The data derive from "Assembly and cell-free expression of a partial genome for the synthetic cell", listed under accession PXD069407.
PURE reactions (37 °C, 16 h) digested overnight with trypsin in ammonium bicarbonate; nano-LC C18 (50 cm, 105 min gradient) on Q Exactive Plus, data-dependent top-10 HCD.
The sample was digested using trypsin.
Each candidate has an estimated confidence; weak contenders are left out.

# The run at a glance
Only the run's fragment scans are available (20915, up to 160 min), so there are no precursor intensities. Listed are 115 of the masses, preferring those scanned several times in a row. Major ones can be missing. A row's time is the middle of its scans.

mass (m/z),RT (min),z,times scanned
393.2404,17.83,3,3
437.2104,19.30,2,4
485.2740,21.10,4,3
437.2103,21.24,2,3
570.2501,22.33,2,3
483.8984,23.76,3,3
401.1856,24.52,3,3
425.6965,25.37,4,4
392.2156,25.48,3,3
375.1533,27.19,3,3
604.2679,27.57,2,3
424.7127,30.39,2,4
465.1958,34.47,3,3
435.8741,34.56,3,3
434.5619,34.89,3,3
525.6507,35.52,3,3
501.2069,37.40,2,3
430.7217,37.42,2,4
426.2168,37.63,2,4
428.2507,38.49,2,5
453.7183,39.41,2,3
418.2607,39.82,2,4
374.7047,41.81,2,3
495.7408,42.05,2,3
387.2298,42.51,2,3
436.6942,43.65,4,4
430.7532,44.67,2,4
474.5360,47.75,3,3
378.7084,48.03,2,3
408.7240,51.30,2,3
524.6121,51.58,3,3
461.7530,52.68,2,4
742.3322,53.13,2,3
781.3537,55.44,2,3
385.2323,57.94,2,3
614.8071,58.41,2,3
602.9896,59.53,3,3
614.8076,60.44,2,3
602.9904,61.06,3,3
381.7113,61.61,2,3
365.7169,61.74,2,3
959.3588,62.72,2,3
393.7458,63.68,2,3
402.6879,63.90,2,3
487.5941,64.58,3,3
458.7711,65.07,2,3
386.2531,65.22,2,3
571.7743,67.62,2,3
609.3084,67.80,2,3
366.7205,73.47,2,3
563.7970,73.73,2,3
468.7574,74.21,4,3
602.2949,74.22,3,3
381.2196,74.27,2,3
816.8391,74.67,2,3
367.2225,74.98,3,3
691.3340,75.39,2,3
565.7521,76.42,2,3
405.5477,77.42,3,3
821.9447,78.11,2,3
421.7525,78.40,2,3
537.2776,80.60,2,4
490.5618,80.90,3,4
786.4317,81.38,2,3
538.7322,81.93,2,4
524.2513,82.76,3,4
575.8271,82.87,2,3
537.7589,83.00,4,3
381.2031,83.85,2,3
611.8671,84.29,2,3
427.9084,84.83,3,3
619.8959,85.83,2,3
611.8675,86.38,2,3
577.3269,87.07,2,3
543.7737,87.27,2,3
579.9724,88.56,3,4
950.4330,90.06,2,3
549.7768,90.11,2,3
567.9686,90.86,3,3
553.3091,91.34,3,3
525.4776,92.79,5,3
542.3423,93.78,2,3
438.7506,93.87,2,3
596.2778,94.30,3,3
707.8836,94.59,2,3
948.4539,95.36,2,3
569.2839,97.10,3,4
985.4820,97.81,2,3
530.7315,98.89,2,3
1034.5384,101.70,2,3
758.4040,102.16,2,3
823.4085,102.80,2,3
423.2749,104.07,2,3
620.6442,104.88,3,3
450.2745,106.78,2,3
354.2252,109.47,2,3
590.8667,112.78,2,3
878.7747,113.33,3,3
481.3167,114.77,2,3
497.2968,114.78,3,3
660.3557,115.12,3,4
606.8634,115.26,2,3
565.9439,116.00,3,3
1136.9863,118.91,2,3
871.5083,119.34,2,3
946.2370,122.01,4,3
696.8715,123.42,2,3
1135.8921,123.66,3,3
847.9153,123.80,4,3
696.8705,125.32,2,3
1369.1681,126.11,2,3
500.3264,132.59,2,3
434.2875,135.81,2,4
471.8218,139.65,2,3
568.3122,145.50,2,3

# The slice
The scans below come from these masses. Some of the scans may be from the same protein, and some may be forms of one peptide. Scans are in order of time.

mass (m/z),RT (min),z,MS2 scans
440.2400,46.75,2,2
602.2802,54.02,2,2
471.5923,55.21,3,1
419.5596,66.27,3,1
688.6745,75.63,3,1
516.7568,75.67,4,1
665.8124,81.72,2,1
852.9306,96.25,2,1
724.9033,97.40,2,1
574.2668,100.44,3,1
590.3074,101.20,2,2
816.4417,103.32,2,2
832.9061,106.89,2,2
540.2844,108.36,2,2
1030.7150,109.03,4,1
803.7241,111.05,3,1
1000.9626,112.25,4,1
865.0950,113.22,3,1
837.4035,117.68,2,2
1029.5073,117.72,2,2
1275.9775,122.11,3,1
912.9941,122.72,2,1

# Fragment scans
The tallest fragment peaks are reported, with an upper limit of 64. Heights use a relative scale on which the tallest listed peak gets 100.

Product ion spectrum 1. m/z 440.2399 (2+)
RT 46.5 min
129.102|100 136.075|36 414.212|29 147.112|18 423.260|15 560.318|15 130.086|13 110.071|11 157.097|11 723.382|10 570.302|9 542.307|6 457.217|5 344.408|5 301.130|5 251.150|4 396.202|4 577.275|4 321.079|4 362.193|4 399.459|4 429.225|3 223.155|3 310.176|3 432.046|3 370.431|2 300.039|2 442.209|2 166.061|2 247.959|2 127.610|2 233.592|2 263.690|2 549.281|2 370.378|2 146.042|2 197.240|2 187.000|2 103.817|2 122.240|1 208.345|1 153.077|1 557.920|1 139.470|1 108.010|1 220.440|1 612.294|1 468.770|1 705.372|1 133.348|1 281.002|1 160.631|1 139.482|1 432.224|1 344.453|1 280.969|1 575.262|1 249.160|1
Matched peaks: 147.11 = y1 +K; 310.18 = y2 +Y; 423.26 = y3 +L; 560.32 = y4 +H; 723.38 = y5 +Y; 362.19 = y5 2+; 157.10 = b2 +GV; 457.22 = b4 +YH; 570.30 = b5 +L; 130.09 = y1-NH3; 542.31 = y4-H2O; 129.10 = a2; 429.23 = a4; 223.16 = int(HL-CO); 251.15 = int(HL); 301.13 = int(YH); 414.21 = int(YHL); 577.28 = int(YHLY); 110.07 = H immonium; 136.08 = Y immonium
Assignment: GVYHLYK (near certain)

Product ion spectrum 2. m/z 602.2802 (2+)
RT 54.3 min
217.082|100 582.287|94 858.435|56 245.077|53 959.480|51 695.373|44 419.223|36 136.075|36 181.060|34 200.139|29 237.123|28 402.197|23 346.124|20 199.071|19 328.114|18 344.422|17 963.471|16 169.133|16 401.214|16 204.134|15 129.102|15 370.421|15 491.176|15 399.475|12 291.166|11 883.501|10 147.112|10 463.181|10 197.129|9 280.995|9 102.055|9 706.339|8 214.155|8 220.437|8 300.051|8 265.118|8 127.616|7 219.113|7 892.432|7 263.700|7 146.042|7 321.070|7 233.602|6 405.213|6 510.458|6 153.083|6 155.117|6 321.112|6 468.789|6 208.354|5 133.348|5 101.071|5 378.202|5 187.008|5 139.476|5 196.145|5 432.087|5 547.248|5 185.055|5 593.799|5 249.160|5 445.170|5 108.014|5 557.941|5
Matched peaks: 147.11 = y1 +K; 204.13 = y2 +G; 291.17 = y3 +S; 419.22 = y4 +Q; 582.29 = y5 +Y; 695.37 = y6 +L; 858.44 = y7 +Y; 959.48 = y8 +T; 245.08 = b2 +DE; 346.12 = b3 +T; 129.10 = y1-H2O; 401.21 = y4-H2O; 402.20 = y4-NH3; 328.11 = b3-H2O; 491.18 = b4-H2O; 217.08 = a2; 237.12 = int(TY-CO); 265.12 = int(TY); 378.20 = int(TYL); 405.21 = int(LYQ); 101.07 = Q immonium; 102.06 = E immonium; 136.08 = Y immonium
Assignment: DETYLYQSGK (near certain)

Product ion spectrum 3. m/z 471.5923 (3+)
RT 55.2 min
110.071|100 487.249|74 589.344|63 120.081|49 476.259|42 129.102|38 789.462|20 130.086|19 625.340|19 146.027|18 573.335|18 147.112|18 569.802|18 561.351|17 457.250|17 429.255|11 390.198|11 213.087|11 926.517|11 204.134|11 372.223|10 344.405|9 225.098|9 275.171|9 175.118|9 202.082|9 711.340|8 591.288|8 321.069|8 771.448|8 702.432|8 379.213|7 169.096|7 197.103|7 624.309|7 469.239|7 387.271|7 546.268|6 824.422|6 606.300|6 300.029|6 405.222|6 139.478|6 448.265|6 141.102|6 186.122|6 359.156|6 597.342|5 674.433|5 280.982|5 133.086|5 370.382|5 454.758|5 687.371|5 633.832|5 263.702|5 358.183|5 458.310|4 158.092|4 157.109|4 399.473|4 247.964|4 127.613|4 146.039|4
Matched peaks: 147.11 = y1 +K; 204.13 = y2 +G; 275.17 = y3 +A; 390.20 = y4 +D; 487.25 = y5 +P; 624.31 = y6 +H; 711.34 = y7 +S; 824.42 = y8 +I; 405.22 = b3 +RTF; 476.26 = b4 +A; 589.34 = b5 +I; 702.43 = b6 +I; 789.46 = b7 +S; 926.52 = b8 +H; 569.80 = b10 2+ +PD; 633.83 = b12 2+ +AG; 129.10 = y1-H2O; 130.09 = y1-NH3; 186.12 = y2-H2O; 469.24 = y5-H2O; 606.30 = y6-H2O; 771.45 = b7-H2O; 454.76 = b8-H2O 2+; 448.27 = a4; 561.35 = a5; 674.43 = a6; 197.10 = int(SH-CO); 213.09 = int(PD); 225.10 = int(SH); 110.07 = H immonium; 120.08 = F immonium
Assignment: RTFAIISHPDAGK (near certain)

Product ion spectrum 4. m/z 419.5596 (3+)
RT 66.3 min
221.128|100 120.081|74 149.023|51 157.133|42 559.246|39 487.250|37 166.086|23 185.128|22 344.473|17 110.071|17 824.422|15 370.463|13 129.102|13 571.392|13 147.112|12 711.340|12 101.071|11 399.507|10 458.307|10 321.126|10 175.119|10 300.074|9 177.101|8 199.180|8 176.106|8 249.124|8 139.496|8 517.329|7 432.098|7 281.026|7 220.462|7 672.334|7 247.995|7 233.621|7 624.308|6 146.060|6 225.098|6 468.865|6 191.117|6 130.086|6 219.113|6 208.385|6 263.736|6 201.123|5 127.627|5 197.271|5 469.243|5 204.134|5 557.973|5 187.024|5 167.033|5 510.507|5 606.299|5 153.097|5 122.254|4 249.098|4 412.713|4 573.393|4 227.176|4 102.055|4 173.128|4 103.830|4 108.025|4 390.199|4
Relative to scan 3, this peptide measures about 156.10 Da lighter. Recurring here: that scan's y1, y2, y4, y5, y6, y7 and y8. Shifted by that mass: that scan's b3 to 249.12 (b2 here).
Matched peaks: 147.11 = y1 +K; 204.13 = y2 +G; 390.20 = y4 +DA; 487.25 = y5 +P; 624.31 = y6 +H; 711.34 = y7 +S; 824.42 = y8 +I; 412.71 = y8 2+; 249.12 = b2 +TF; 129.10 = y1-H2O; 130.09 = y1-NH3; 469.24 = y5-H2O; 606.30 = y6-H2O; 221.13 = a2; 110.07 = H immonium; 120.08 = F immonium
Assignment: TFAIISHPDAGK (near certain)

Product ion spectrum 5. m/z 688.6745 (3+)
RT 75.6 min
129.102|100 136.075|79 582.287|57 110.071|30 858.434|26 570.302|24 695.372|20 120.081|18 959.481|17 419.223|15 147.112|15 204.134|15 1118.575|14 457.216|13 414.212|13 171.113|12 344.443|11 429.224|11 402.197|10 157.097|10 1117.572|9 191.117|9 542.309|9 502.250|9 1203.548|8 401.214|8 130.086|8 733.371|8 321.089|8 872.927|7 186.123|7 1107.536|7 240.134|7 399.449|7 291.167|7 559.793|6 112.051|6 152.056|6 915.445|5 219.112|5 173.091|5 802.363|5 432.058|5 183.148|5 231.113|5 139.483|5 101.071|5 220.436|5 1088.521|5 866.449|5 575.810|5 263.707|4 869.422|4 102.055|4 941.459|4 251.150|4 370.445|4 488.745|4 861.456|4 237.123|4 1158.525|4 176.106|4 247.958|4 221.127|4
Relative to scan 2, the neutral mass is about 860.46 Da heavier. Recurring here: that scan's y1, y2, y3, y4, y5, y6, y7 and y8.
Matched peaks: 147.11 = y1 +K; 204.13 = y2 +G; 291.17 = y3 +S; 419.22 = y4 +Q; 582.29 = y5 +Y; 695.37 = y6 +L; 858.43 = y7 +Y; 959.48 = y8 +T; 1088.52 = y9 +E; 1203.55 = y10 +D; 872.93 = y14 2+; 157.10 = b2 +GV; 457.22 = b4 +YH; 570.30 = b5 +L; 733.37 = b6 +Y; 861.46 = b7 +K; 488.75 = b8 2+ +D; 130.09 = y1-NH3; 186.12 = y2-H2O; 401.21 = y4-H2O; 402.20 = y4-NH3; 941.46 = y8-H2O; 129.10 = a2; 429.22 = a4; 542.31 = a5; 251.15 = int(HL); 414.21 = int(YHL); 101.07 = Q immonium; 102.06 = E immonium; 110.07 = H immonium; 136.08 = Y immonium
Assignment: GVYHLYKDETYLYQSGK (near certain)

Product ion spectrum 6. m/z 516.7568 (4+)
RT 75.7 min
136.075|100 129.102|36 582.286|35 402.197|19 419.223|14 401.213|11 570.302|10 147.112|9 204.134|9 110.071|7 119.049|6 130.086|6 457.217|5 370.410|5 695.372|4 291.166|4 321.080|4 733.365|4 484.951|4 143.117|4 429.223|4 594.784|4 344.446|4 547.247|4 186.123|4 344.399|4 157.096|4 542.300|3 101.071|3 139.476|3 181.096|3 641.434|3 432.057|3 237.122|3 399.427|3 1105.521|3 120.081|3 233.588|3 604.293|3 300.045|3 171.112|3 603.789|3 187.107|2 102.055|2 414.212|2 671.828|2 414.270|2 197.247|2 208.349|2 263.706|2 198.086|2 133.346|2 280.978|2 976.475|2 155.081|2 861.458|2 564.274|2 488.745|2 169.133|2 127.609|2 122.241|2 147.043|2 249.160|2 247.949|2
The same neutral mass as scan 5, at another charge and at about the same time. Recurring here: that scan's b7, b8 2+, y1, y2, y3, y4, y5 and y6.
Matched peaks: 147.11 = y1 +K; 204.13 = y2 +G; 291.17 = y3 +S; 419.22 = y4 +Q; 582.29 = y5 +Y; 695.37 = y6 +L; 157.10 = b2 +GV; 457.22 = b4 +YH; 570.30 = b5 +L; 733.37 = b6 +Y; 861.46 = b7 +K; 976.48 = b8 +D; 488.75 = b8 2+; 1105.52 = b9 +E; 603.79 = b10 2+ +T; 130.09 = y1-NH3; 186.12 = y2-H2O; 187.11 = y2-NH3; 401.21 = y4-H2O; 402.20 = y4-NH3; 564.27 = y5-H2O; 594.78 = b10-H2O 2+; 129.10 = a2; 429.22 = a4; 414.21 = int(YHL); 101.07 = Q immonium; 102.06 = E immonium; 110.07 = H immonium; 136.08 = Y immonium; 604.29 = b10 2+ M+1
Assignment: GVYHLYKDETYLYQSGK (near certain)

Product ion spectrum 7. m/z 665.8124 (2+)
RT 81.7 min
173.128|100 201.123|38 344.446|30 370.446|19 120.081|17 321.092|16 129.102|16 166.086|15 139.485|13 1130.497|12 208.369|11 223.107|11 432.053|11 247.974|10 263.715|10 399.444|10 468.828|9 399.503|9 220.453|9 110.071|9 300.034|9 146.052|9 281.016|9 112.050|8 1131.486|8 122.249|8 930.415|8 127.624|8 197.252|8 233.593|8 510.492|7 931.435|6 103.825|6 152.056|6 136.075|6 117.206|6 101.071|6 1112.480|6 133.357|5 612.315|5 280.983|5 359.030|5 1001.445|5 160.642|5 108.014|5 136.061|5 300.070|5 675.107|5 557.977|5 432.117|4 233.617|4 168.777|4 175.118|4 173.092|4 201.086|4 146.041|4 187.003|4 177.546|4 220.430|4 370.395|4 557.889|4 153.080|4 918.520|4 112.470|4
Matched peaks: 166.09 = y1 +F; 223.11 = y2 +G; 930.42 = y8; 1001.45 = y9 +A; 1130.50 = y10 +E; 201.12 = b2 +TV; 1112.48 = y10-H2O; 173.13 = a2; 120.08 = F immonium
Assignment: TVEASEDKFTGF (likely)

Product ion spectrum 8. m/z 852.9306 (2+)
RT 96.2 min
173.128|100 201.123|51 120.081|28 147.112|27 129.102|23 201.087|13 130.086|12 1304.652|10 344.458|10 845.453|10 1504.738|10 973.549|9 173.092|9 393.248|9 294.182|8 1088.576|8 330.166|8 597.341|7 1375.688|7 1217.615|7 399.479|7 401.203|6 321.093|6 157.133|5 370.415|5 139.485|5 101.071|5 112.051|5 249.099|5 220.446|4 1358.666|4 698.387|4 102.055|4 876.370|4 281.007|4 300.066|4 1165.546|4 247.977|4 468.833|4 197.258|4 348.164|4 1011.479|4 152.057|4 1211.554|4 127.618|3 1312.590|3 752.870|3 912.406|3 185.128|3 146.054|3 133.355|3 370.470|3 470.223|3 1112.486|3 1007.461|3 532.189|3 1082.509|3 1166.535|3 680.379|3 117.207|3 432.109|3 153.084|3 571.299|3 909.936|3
Matched peaks: 147.11 = y1 +K; 294.18 = y2 +F; 393.25 = y3 +V; 597.34 = y5 +GF; 698.39 = y6 +T; 845.45 = y7 +F; 973.55 = y8 +K; 1088.58 = y9 +D; 1217.62 = y10 +E; 1304.65 = y11 +S; 1375.69 = y12 +A; 1504.74 = y13 +E; 752.87 = y13 2+; 201.12 = b2 +TV; 330.17 = b3 +E; 401.20 = b4 +A; 1007.46 = b9; 1165.55 = b11 +TG; 1312.59 = b12 +F; 129.10 = y1-H2O; 130.09 = y1-NH3; 680.38 = y6-H2O; 1358.67 = y12-NH3; 470.22 = b5-H2O; 173.13 = a2; 173.09 = int(EA-CO); 201.09 = int(EA); 102.06 = E immonium; 120.08 = F immonium
Assignment: TVEASEDKFTGFVFK (near certain)

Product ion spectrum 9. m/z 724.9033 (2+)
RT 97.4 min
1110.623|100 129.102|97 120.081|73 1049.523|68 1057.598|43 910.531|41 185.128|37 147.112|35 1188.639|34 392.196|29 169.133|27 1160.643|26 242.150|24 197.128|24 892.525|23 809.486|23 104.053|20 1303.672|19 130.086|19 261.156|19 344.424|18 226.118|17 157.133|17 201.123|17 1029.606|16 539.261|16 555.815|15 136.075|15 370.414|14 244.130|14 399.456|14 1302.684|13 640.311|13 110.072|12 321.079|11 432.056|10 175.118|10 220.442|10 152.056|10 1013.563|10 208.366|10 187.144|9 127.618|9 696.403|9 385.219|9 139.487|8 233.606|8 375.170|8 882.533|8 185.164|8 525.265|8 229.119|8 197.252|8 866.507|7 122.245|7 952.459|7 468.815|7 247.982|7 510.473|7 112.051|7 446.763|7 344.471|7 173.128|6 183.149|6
Matched peaks: 147.11 = y1 +K; 261.16 = y2 +N; 392.20 = y3 +M; 539.26 = y4 +F; 640.31 = y5 +T; 385.22 = b3 +LRD; 696.40 = b6 +TPI; 809.49 = b7 +L; 910.53 = b8 +T; 1057.60 = b9 +F; 1188.64 = b10 +M; 1302.68 = b11 +N; 129.10 = y1-H2O; 130.09 = y1-NH3; 244.13 = y2-NH3; 375.17 = y3-NH3; 892.53 = b8-H2O; 446.76 = b8-H2O 2+; 882.53 = a8; 1029.61 = a9; 1160.64 = a10; 104.05 = M immonium; 120.08 = F immonium
Assignment: LRDTPILTFMNK (very likely)

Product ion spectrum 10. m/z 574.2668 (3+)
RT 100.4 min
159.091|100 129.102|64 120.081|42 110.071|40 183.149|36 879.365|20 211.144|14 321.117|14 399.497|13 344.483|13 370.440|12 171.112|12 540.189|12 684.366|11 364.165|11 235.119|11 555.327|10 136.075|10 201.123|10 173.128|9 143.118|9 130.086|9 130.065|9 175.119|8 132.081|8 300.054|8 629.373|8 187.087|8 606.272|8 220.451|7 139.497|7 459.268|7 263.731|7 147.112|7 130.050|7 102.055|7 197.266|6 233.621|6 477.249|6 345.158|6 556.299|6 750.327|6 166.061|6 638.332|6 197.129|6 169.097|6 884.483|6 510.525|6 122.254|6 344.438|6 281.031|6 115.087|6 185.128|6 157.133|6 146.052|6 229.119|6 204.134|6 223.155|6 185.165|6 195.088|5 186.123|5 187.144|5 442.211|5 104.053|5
Matched peaks: -
Assignment: not identified

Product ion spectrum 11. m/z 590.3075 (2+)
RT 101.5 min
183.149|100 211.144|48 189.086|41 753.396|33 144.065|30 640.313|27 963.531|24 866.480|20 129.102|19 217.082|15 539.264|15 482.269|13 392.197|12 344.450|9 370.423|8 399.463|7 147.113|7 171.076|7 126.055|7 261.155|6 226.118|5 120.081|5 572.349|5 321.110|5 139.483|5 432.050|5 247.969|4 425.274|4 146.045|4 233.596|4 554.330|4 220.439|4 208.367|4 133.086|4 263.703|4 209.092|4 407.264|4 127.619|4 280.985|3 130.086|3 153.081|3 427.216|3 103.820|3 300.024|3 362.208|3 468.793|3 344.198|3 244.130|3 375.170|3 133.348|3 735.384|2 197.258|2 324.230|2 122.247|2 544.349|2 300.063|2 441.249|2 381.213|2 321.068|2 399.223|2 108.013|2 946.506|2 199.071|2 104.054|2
Against scan 9, the neutral mass is about 269.19 Da lighter. Shared peaks include scan 9's y1, y2, y3, y4 and y5. Shifted by that mass: scan 9's b6 to 427.22 (b4 here).
Matched peaks: 147.11 = y1 +K; 261.16 = y2 +N; 392.20 = y3 +M; 539.26 = y4 +F; 640.31 = y5 +T; 753.40 = y6 +L; 866.48 = y7 +I; 963.53 = y8 +P; 482.27 = y8 2+; 217.08 = b2 +DT; 427.22 = b4 +PI; 129.10 = y1-H2O; 130.09 = y1-NH3; 244.13 = y2-NH3; 375.17 = y3-NH3; 735.38 = y6-H2O; 946.51 = y8-NH3; 199.07 = b2-H2O; 189.09 = a2; 399.22 = a4; 183.15 = int(PI-CO); 211.14 = int(PI); 324.23 = int(PIL); 344.20 = int(LTF-H2O); 362.21 = int(LTF); 425.27 = int(TPIL); 104.05 = M immonium; 120.08 = F immonium
Assignment: DTPILTFMNK (near certain)

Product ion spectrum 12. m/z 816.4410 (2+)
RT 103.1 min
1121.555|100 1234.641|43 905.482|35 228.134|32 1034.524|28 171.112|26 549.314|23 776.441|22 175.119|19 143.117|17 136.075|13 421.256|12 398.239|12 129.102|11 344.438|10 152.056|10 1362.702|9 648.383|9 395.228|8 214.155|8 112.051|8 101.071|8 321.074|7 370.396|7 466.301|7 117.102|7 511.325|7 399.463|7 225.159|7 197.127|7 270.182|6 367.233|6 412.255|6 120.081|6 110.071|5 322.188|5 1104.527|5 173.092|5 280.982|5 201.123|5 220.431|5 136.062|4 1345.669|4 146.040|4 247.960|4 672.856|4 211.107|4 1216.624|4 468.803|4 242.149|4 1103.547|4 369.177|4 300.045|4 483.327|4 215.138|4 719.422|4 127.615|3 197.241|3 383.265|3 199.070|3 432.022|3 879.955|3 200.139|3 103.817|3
Matched peaks: 175.12 = y1 +R; 322.19 = y2 +F; 421.26 = y3 +V; 549.31 = y4 +Q; 648.38 = y5 +V; 719.42 = y6 +A; 776.44 = y7 +G; 905.48 = y8 +E; 1034.52 = y9 +E; 1121.56 = y10 +S; 1234.64 = y11 +L; 1362.70 = y12 +Q; 171.11 = b2 +GL; 270.18 = b3 +V; 398.24 = b4 +Q; 511.33 = b5 +L; 1103.55 = y10-H2O; 1104.53 = y10-NH3; 1216.62 = y11-H2O; 1345.67 = y12-NH3; 672.86 = y12-H2O 2+; 143.12 = a2; 483.33 = a5; 200.14 = int(VQ-CO); 201.12 = int(LS); 214.16 = int(QL-CO); 228.13 = int(VQ); 242.15 = int(QL); 101.07 = Q immonium; 120.08 = F immonium
Assignment: GLVQLSEEGAVQVFR (near certain)

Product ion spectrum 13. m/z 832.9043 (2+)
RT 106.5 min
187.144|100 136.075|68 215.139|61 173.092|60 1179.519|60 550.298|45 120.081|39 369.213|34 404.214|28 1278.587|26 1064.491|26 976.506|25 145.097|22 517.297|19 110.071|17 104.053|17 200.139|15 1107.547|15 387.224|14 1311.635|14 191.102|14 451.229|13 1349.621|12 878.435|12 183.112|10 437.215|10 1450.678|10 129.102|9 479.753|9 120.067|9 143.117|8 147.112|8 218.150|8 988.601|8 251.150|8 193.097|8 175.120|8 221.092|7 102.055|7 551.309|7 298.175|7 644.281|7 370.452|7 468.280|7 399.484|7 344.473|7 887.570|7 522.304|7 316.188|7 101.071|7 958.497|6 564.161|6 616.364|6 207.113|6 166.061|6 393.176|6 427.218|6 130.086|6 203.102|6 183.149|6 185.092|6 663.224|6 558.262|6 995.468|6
Matched peaks: -
Assignment: unidentified

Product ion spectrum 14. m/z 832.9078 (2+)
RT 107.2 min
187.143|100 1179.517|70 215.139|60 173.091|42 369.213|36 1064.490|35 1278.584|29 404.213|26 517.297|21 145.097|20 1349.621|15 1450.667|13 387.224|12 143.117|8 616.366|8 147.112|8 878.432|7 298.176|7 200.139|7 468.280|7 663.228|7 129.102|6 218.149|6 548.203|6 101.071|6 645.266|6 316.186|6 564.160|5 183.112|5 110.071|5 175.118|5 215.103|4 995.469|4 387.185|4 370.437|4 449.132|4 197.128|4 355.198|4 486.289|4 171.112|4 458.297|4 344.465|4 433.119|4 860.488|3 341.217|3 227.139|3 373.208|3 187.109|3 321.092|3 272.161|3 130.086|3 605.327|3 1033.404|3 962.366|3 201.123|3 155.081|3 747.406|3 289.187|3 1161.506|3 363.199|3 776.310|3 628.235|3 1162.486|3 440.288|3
Matched peaks: -
Assignment: no peptide assigned

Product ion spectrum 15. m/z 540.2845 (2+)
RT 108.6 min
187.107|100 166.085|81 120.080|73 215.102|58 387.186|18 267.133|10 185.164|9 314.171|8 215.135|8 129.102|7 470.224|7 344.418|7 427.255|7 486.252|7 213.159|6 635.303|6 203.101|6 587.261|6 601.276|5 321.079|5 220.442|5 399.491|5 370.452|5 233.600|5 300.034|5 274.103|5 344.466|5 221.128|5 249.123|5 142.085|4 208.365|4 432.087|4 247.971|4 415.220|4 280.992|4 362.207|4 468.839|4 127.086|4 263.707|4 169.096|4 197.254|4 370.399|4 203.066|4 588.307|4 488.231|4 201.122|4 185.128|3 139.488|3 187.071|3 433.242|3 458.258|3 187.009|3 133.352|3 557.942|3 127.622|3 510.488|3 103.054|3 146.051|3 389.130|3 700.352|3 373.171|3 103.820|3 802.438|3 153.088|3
Matched peaks: 166.09 = y1 +F; 267.13 = y2 +T; 215.10 = b2 +DV; 314.17 = b3 +V; 427.26 = b4 +I; 700.35 = b7 +SDA; 249.12 = y2-H2O; 362.21 = y3-H2O; 433.24 = y4-H2O; 635.30 = y6-H2O; 187.11 = a2; 185.13 = int(AL); 185.16 = int(VI-CO); 187.07 = int(DA); 201.12 = int(IS); 203.07 = int(SD); 213.16 = int(VI); 274.10 = int(SDA); 387.19 = int(ISDA); 415.22 = int(VISD); 120.08 = F immonium
Assignment: DVVISDALTF (near certain)

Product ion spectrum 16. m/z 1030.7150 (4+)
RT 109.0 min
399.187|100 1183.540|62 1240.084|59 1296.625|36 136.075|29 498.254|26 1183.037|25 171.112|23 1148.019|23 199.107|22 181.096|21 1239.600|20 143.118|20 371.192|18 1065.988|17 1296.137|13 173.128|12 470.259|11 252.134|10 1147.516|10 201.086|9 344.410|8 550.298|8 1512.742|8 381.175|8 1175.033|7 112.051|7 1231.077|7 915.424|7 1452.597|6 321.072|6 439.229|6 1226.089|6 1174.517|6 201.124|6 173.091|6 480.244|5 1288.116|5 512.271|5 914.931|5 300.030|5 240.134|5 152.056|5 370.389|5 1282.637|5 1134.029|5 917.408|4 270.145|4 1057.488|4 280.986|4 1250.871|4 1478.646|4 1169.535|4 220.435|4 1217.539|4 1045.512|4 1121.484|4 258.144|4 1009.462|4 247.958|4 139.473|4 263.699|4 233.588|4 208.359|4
Matched peaks: -
Assignment: unidentified

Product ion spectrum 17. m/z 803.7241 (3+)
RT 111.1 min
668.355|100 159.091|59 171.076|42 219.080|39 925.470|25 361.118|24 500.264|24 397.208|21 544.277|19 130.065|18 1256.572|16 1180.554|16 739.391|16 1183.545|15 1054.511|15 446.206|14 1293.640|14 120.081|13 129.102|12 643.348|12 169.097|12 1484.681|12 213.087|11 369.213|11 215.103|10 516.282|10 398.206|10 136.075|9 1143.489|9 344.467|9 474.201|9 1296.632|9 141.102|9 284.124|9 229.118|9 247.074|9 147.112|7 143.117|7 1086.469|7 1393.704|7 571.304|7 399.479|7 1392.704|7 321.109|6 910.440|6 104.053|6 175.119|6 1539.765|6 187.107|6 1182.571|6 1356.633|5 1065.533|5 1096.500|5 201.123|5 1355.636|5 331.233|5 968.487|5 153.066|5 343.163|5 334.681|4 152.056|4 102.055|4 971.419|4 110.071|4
Matched peaks: 175.12 = y1 +R; 500.26 = y4 +PMP; 571.30 = y5 +A; 668.36 = y6 +P; 334.68 = y6 2+; 739.39 = y7 +A; 925.47 = y8 +W; 1054.51 = y9 +E; 1086.47 = b10; 1143.49 = b11 +G; 1256.57 = b12 +L; 1355.64 = b13 +V; 1484.68 = b14 +E; 141.10 = int(AP-CO); 169.10 = int(AP); 187.11 = int(VD-CO); 201.12 = int(LD-CO); 215.10 = int(VD); 229.12 = int(LD); 102.06 = E immonium; 104.05 = M immonium; 110.07 = H immonium; 120.08 = F immonium; 159.09 = W immonium; 1356.63 = b13 M+1
Assignment: GNFGVDHMLDGLVEWAPAPMPR (near certain)

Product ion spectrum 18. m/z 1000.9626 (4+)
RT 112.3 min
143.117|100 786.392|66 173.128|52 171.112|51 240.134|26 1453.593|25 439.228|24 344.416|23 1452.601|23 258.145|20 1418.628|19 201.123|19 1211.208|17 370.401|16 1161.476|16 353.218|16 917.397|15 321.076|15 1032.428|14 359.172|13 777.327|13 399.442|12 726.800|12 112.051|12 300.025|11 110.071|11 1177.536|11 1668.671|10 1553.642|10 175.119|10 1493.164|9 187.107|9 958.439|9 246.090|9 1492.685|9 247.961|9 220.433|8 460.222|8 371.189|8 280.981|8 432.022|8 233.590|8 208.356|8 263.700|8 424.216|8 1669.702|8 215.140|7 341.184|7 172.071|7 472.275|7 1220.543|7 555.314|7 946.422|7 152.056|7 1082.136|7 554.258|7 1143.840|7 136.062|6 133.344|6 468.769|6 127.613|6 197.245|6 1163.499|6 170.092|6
Matched peaks: 175.12 = y1 +R; 439.23 = y3 +TY; 554.26 = y4 +D; 917.40 = y7 +FSE; 1032.43 = y8 +D; 1161.48 = y9 +E; 1452.60 = y12 +PGH; 726.80 = y12 2+; 1553.64 = y13 +T; 777.33 = y13 2+; 1668.67 = y14 +D; 1418.63 = y24 2+; 958.44 = y33 4+; 171.11 = b2 +GI; 258.15 = b3 +S; 472.28 = b5 +IT; 240.13 = b3-H2O; 353.22 = b4-H2O; 555.31 = b6-H2O; 143.12 = a2; 173.13 = int(IS-CO); 187.11 = int(SV); 201.12 = int(IS); 215.14 = int(IT); 359.17 = int(VMQ); 110.07 = H immonium; 1453.59 = y12 M+1
Assignment: GISITTSVMQFPYHDCLVNLLDTPGHEDFSEDTYR (very likely)

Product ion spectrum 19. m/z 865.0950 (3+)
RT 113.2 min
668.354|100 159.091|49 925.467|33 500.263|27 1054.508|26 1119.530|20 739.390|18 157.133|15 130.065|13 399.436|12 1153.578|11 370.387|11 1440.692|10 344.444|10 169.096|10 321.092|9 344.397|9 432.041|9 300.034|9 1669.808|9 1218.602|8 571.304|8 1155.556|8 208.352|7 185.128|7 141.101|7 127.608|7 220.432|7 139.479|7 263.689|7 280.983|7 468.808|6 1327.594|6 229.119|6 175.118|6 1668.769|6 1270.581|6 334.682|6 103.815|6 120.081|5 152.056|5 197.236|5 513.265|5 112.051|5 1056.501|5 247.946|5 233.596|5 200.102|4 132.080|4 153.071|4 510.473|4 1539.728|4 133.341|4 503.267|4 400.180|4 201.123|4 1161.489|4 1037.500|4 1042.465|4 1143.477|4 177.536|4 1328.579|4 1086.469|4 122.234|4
Compared with scan 17, the neutral mass is about 184.11 Da heavier. Recurring here: that scan's y1, y4, y5, y6, y6 2+, y7, y8 and y9. Moved by the same mass: scan 17's b10 to 1270.58 (b12 here), b11 to 1327.59 (b13 here), b12 to 1440.69 (b14 here).
Matched peaks: 175.12 = y1 +R; 500.26 = y4 +PMP; 571.30 = y5 +A; 668.35 = y6 +P; 334.68 = y6 2+; 739.39 = y7 +A; 925.47 = y8 +W; 1054.51 = y9 +E; 1153.58 = y10 +V; 1119.53 = y20 2+; 185.13 = b2 +AL; 1042.47 = b10; 1155.56 = b11 +L; 1270.58 = b12 +D; 1327.59 = b13 +G; 1440.69 = b14 +L; 157.13 = a2; 141.10 = int(AP-CO); 169.10 = int(AP); 201.12 = int(LD-CO); 229.12 = int(LD); 120.08 = F immonium; 159.09 = W immonium
Assignment: ALGNFGVDHMLDGLVEWAPAPMPR (near certain)

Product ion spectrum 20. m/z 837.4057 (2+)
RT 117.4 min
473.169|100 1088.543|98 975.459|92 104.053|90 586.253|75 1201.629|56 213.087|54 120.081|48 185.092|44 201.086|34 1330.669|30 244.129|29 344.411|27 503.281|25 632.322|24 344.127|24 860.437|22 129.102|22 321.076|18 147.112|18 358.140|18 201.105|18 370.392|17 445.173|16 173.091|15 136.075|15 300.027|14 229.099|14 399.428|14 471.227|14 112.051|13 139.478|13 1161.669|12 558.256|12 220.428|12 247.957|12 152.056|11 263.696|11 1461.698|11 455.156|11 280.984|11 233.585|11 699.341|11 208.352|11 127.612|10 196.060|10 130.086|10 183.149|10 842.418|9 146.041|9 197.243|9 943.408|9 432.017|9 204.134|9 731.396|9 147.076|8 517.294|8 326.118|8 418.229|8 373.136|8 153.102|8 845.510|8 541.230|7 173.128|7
Matched peaks: 147.11 = y1 +K; 503.28 = y4 +NEL; 632.32 = y5 +E; 731.40 = y6 +V; 860.44 = y7 +E; 975.46 = y8 +D; 1088.54 = y9 +L; 1201.63 = y10 +L; 1330.67 = y11 +E; 1461.70 = y12 +M; 213.09 = b2 +DP; 344.13 = b3 +M; 473.17 = b4 +E; 586.25 = b5 +L; 699.34 = b6 +L; 943.41 = b8 +DE; 129.10 = y1-H2O; 130.09 = y1-NH3; 842.42 = y7-H2O; 326.12 = b3-H2O; 455.16 = b4-H2O; 185.09 = a2; 445.17 = a4; 558.26 = a5; 201.11 = int(PM-CO); 229.10 = int(PM); 358.14 = int(PME); 373.14 = int(ENE); 471.23 = int(PMEL); 104.05 = M immonium
Assignment: DPMELLDEVENELK (very likely)

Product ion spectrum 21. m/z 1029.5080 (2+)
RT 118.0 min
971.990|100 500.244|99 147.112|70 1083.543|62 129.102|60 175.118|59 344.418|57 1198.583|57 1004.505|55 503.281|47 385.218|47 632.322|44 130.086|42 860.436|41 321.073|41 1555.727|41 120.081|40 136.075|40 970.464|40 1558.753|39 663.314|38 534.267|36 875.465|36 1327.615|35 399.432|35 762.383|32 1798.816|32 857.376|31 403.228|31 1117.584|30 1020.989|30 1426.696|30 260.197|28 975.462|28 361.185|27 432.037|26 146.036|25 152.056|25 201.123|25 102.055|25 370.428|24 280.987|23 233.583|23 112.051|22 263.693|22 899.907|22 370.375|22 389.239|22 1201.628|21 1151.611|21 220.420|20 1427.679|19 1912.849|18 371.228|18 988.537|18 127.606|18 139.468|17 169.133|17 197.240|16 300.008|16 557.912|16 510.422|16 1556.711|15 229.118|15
Relative to scan 20, this peptide measures about 384.20 Da heavier. Shared peaks include scan 20's y1, y4, y5, y7, y8 and y10. Moved by the same mass: scan 20's b4 to 857.38 (b7 here), b5 to 970.46 (b8 here), b6 to 1083.54 (b9 here), b8 to 1327.62 (b11 here).
Matched peaks: 147.11 = y1 +K; 260.20 = y2 +L; 389.24 = y3 +E; 503.28 = y4 +N; 632.32 = y5 +E; 860.44 = y7 +EV; 975.46 = y8 +D; 1201.63 = y10 +LL; 1558.75 = y13 +PME; 971.99 = y16 2+ +IRD; 229.12 = b2 +DI; 385.22 = b3 +R; 500.24 = b4 +D; 857.38 = b7 +PME; 970.46 = b8 +L; 1083.54 = b9 +L; 1198.58 = b10 +D; 1327.62 = b11 +E; 1426.70 = b12 +V; 1555.73 = b13 +E; 1798.82 = b15 +NE; 899.91 = b15 2+; 129.10 = y1-H2O; 130.09 = y1-NH3; 371.23 = y3-H2O; 201.12 = a2; 1020.99 = precursor-NH3 2+; 102.06 = E immonium
Assignment: DIRDPMELLDEVENELK (near certain)

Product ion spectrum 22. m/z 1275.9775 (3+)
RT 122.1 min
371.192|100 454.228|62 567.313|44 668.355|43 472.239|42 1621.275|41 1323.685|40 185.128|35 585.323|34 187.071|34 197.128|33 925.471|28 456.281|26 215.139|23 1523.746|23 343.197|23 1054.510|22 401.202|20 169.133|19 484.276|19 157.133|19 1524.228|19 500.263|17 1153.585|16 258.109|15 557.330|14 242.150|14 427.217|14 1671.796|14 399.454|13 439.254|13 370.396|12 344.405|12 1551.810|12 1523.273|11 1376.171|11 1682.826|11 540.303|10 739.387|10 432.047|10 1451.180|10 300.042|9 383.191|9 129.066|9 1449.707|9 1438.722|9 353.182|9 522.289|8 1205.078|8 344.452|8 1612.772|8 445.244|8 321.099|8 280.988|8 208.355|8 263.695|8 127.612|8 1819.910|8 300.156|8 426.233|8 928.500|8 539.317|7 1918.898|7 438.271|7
Relative to scan 19, the neutral mass is about 1232.65 Da heavier. The peaks in common include scan 19's y4, y6, y7, y8, y9 and y10.
Matched peaks: 500.26 = y4; 668.36 = y6 +PA; 739.39 = y7 +A; 925.47 = y8 +W; 1054.51 = y9 +E; 1153.59 = y10 +V; 1323.69 = y12 +GL; 1438.72 = y13 +D; 1551.81 = y14 +L; 1682.83 = y15 +M; 1819.91 = y16 +H; 1205.08 = y22 2+; 1376.17 = y26 2+; 1449.71 = y27 2+ +F; 185.13 = b2 +LA; 242.15 = b3 +G; 371.19 = b4 +E; 484.28 = b5 +I; 585.32 = b6 +T; 928.50 = b9 +PVF; 1612.77 = y30-NH3 2+; 353.18 = b4-H2O; 567.31 = b6-H2O; 157.13 = a2; 343.20 = a4; 456.28 = a5; 557.33 = a6; 129.07 = int(AG); 169.13 = int(PV-CO); 187.07 = int(GE); 197.13 = int(PV); 215.14 = int(IT); 258.11 = int(AGE); 300.16 = int(GEI); 401.20 = int(GEIT); 445.24 = int(TPVF)
Assignment: LAGEITPVFFGTALGNFGVDHMLDGLVEWAPAPMPR (near certain)

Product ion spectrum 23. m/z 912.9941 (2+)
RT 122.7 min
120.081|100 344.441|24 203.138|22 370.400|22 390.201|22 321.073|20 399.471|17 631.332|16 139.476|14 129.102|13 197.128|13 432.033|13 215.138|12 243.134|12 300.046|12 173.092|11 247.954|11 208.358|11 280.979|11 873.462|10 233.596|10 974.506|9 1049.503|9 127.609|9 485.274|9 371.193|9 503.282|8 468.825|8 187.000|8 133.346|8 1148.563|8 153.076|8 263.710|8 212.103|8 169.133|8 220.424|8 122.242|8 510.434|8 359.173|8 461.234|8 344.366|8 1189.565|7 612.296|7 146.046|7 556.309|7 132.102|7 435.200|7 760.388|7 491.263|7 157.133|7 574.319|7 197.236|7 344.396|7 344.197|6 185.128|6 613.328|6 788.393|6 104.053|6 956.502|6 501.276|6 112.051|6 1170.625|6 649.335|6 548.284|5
Matched peaks: 132.10 = y1 +L; 203.14 = y2 +A; 243.13 = b2 +EL; 390.20 = b3 +F; 503.28 = b4 +L; 574.32 = b5 +A; 631.33 = b6 +G; 760.39 = b7 +E; 873.46 = b8 +I; 974.51 = b9 +T; 1170.63 = b11 +PV; 185.13 = y2-H2O; 485.27 = b4-H2O; 556.31 = b5-H2O; 613.33 = b6-H2O; 956.50 = b9-H2O; 215.14 = a2; 344.20 = int(PVF); 371.19 = int(LAGE); 491.26 = int(PVFF); 548.28 = int(PVFFG); 649.34 = int(PVFFGT); 120.08 = F immonium
Assignment: ELFLAGEITPVFFGTAL (near certain)

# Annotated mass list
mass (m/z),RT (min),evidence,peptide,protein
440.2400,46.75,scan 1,GVYHLYK,prfC
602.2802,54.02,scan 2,DETYLYQSGK,prfC
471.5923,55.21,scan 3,RTFAIISHPDAGK,prfC
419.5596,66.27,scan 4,TFAIISHPDAGK,prfC
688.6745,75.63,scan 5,GVYHLYKDETYLYQSGK,prfC
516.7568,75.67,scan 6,GVYHLYKDETYLYQSGK,prfC
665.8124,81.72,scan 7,TVEASEDKFTGF (uncertain),"prfC, if the peptide is right"
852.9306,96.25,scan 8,TVEASEDKFTGFVFK,prfC
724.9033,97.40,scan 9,LRDTPILTFMNK,prfC
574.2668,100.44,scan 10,not assigned,-
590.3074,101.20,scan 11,DTPILTFMNK,prfC
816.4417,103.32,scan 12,GLVQLSEEGAVQVFR,prfC
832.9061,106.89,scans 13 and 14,not assigned,-
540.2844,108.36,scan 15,DVVISDALTF,prfC
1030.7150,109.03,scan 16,not assigned,-
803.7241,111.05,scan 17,GNFGVDHMLDGLVEWAPAPMPR,prfC
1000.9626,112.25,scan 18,GISITTSVMQFPYHDCLVNLLDTPGHEDFSEDTYR,prfC
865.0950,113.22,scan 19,ALGNFGVDHMLDGLVEWAPAPMPR,prfC
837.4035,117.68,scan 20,DPMELLDEVENELK,prfC
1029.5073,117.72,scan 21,DIRDPMELLDEVENELK,prfC
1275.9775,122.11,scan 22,LAGEITPVFFGTALGNFGVDHMLDGLVEWAPAPMPR,prfC
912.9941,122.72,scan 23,ELFLAGEITPVFFGTAL,prfC

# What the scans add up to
- Scans 1, 2, 3, 4, 5, 6, 8, 9, 11, 12, 15, 17, 18, 19, 20, 21, 22 and 23: 17 peptides of Peptide chain release factor 3 (prfC, P0A7I6, Escherichia coli). These scans cover residues 14-26, 67-101, 132-143, 147-163, 181-197, 244-282, 288-302, 339-348 and 415-429 of its 529 residues. Scan 7 may belong here too.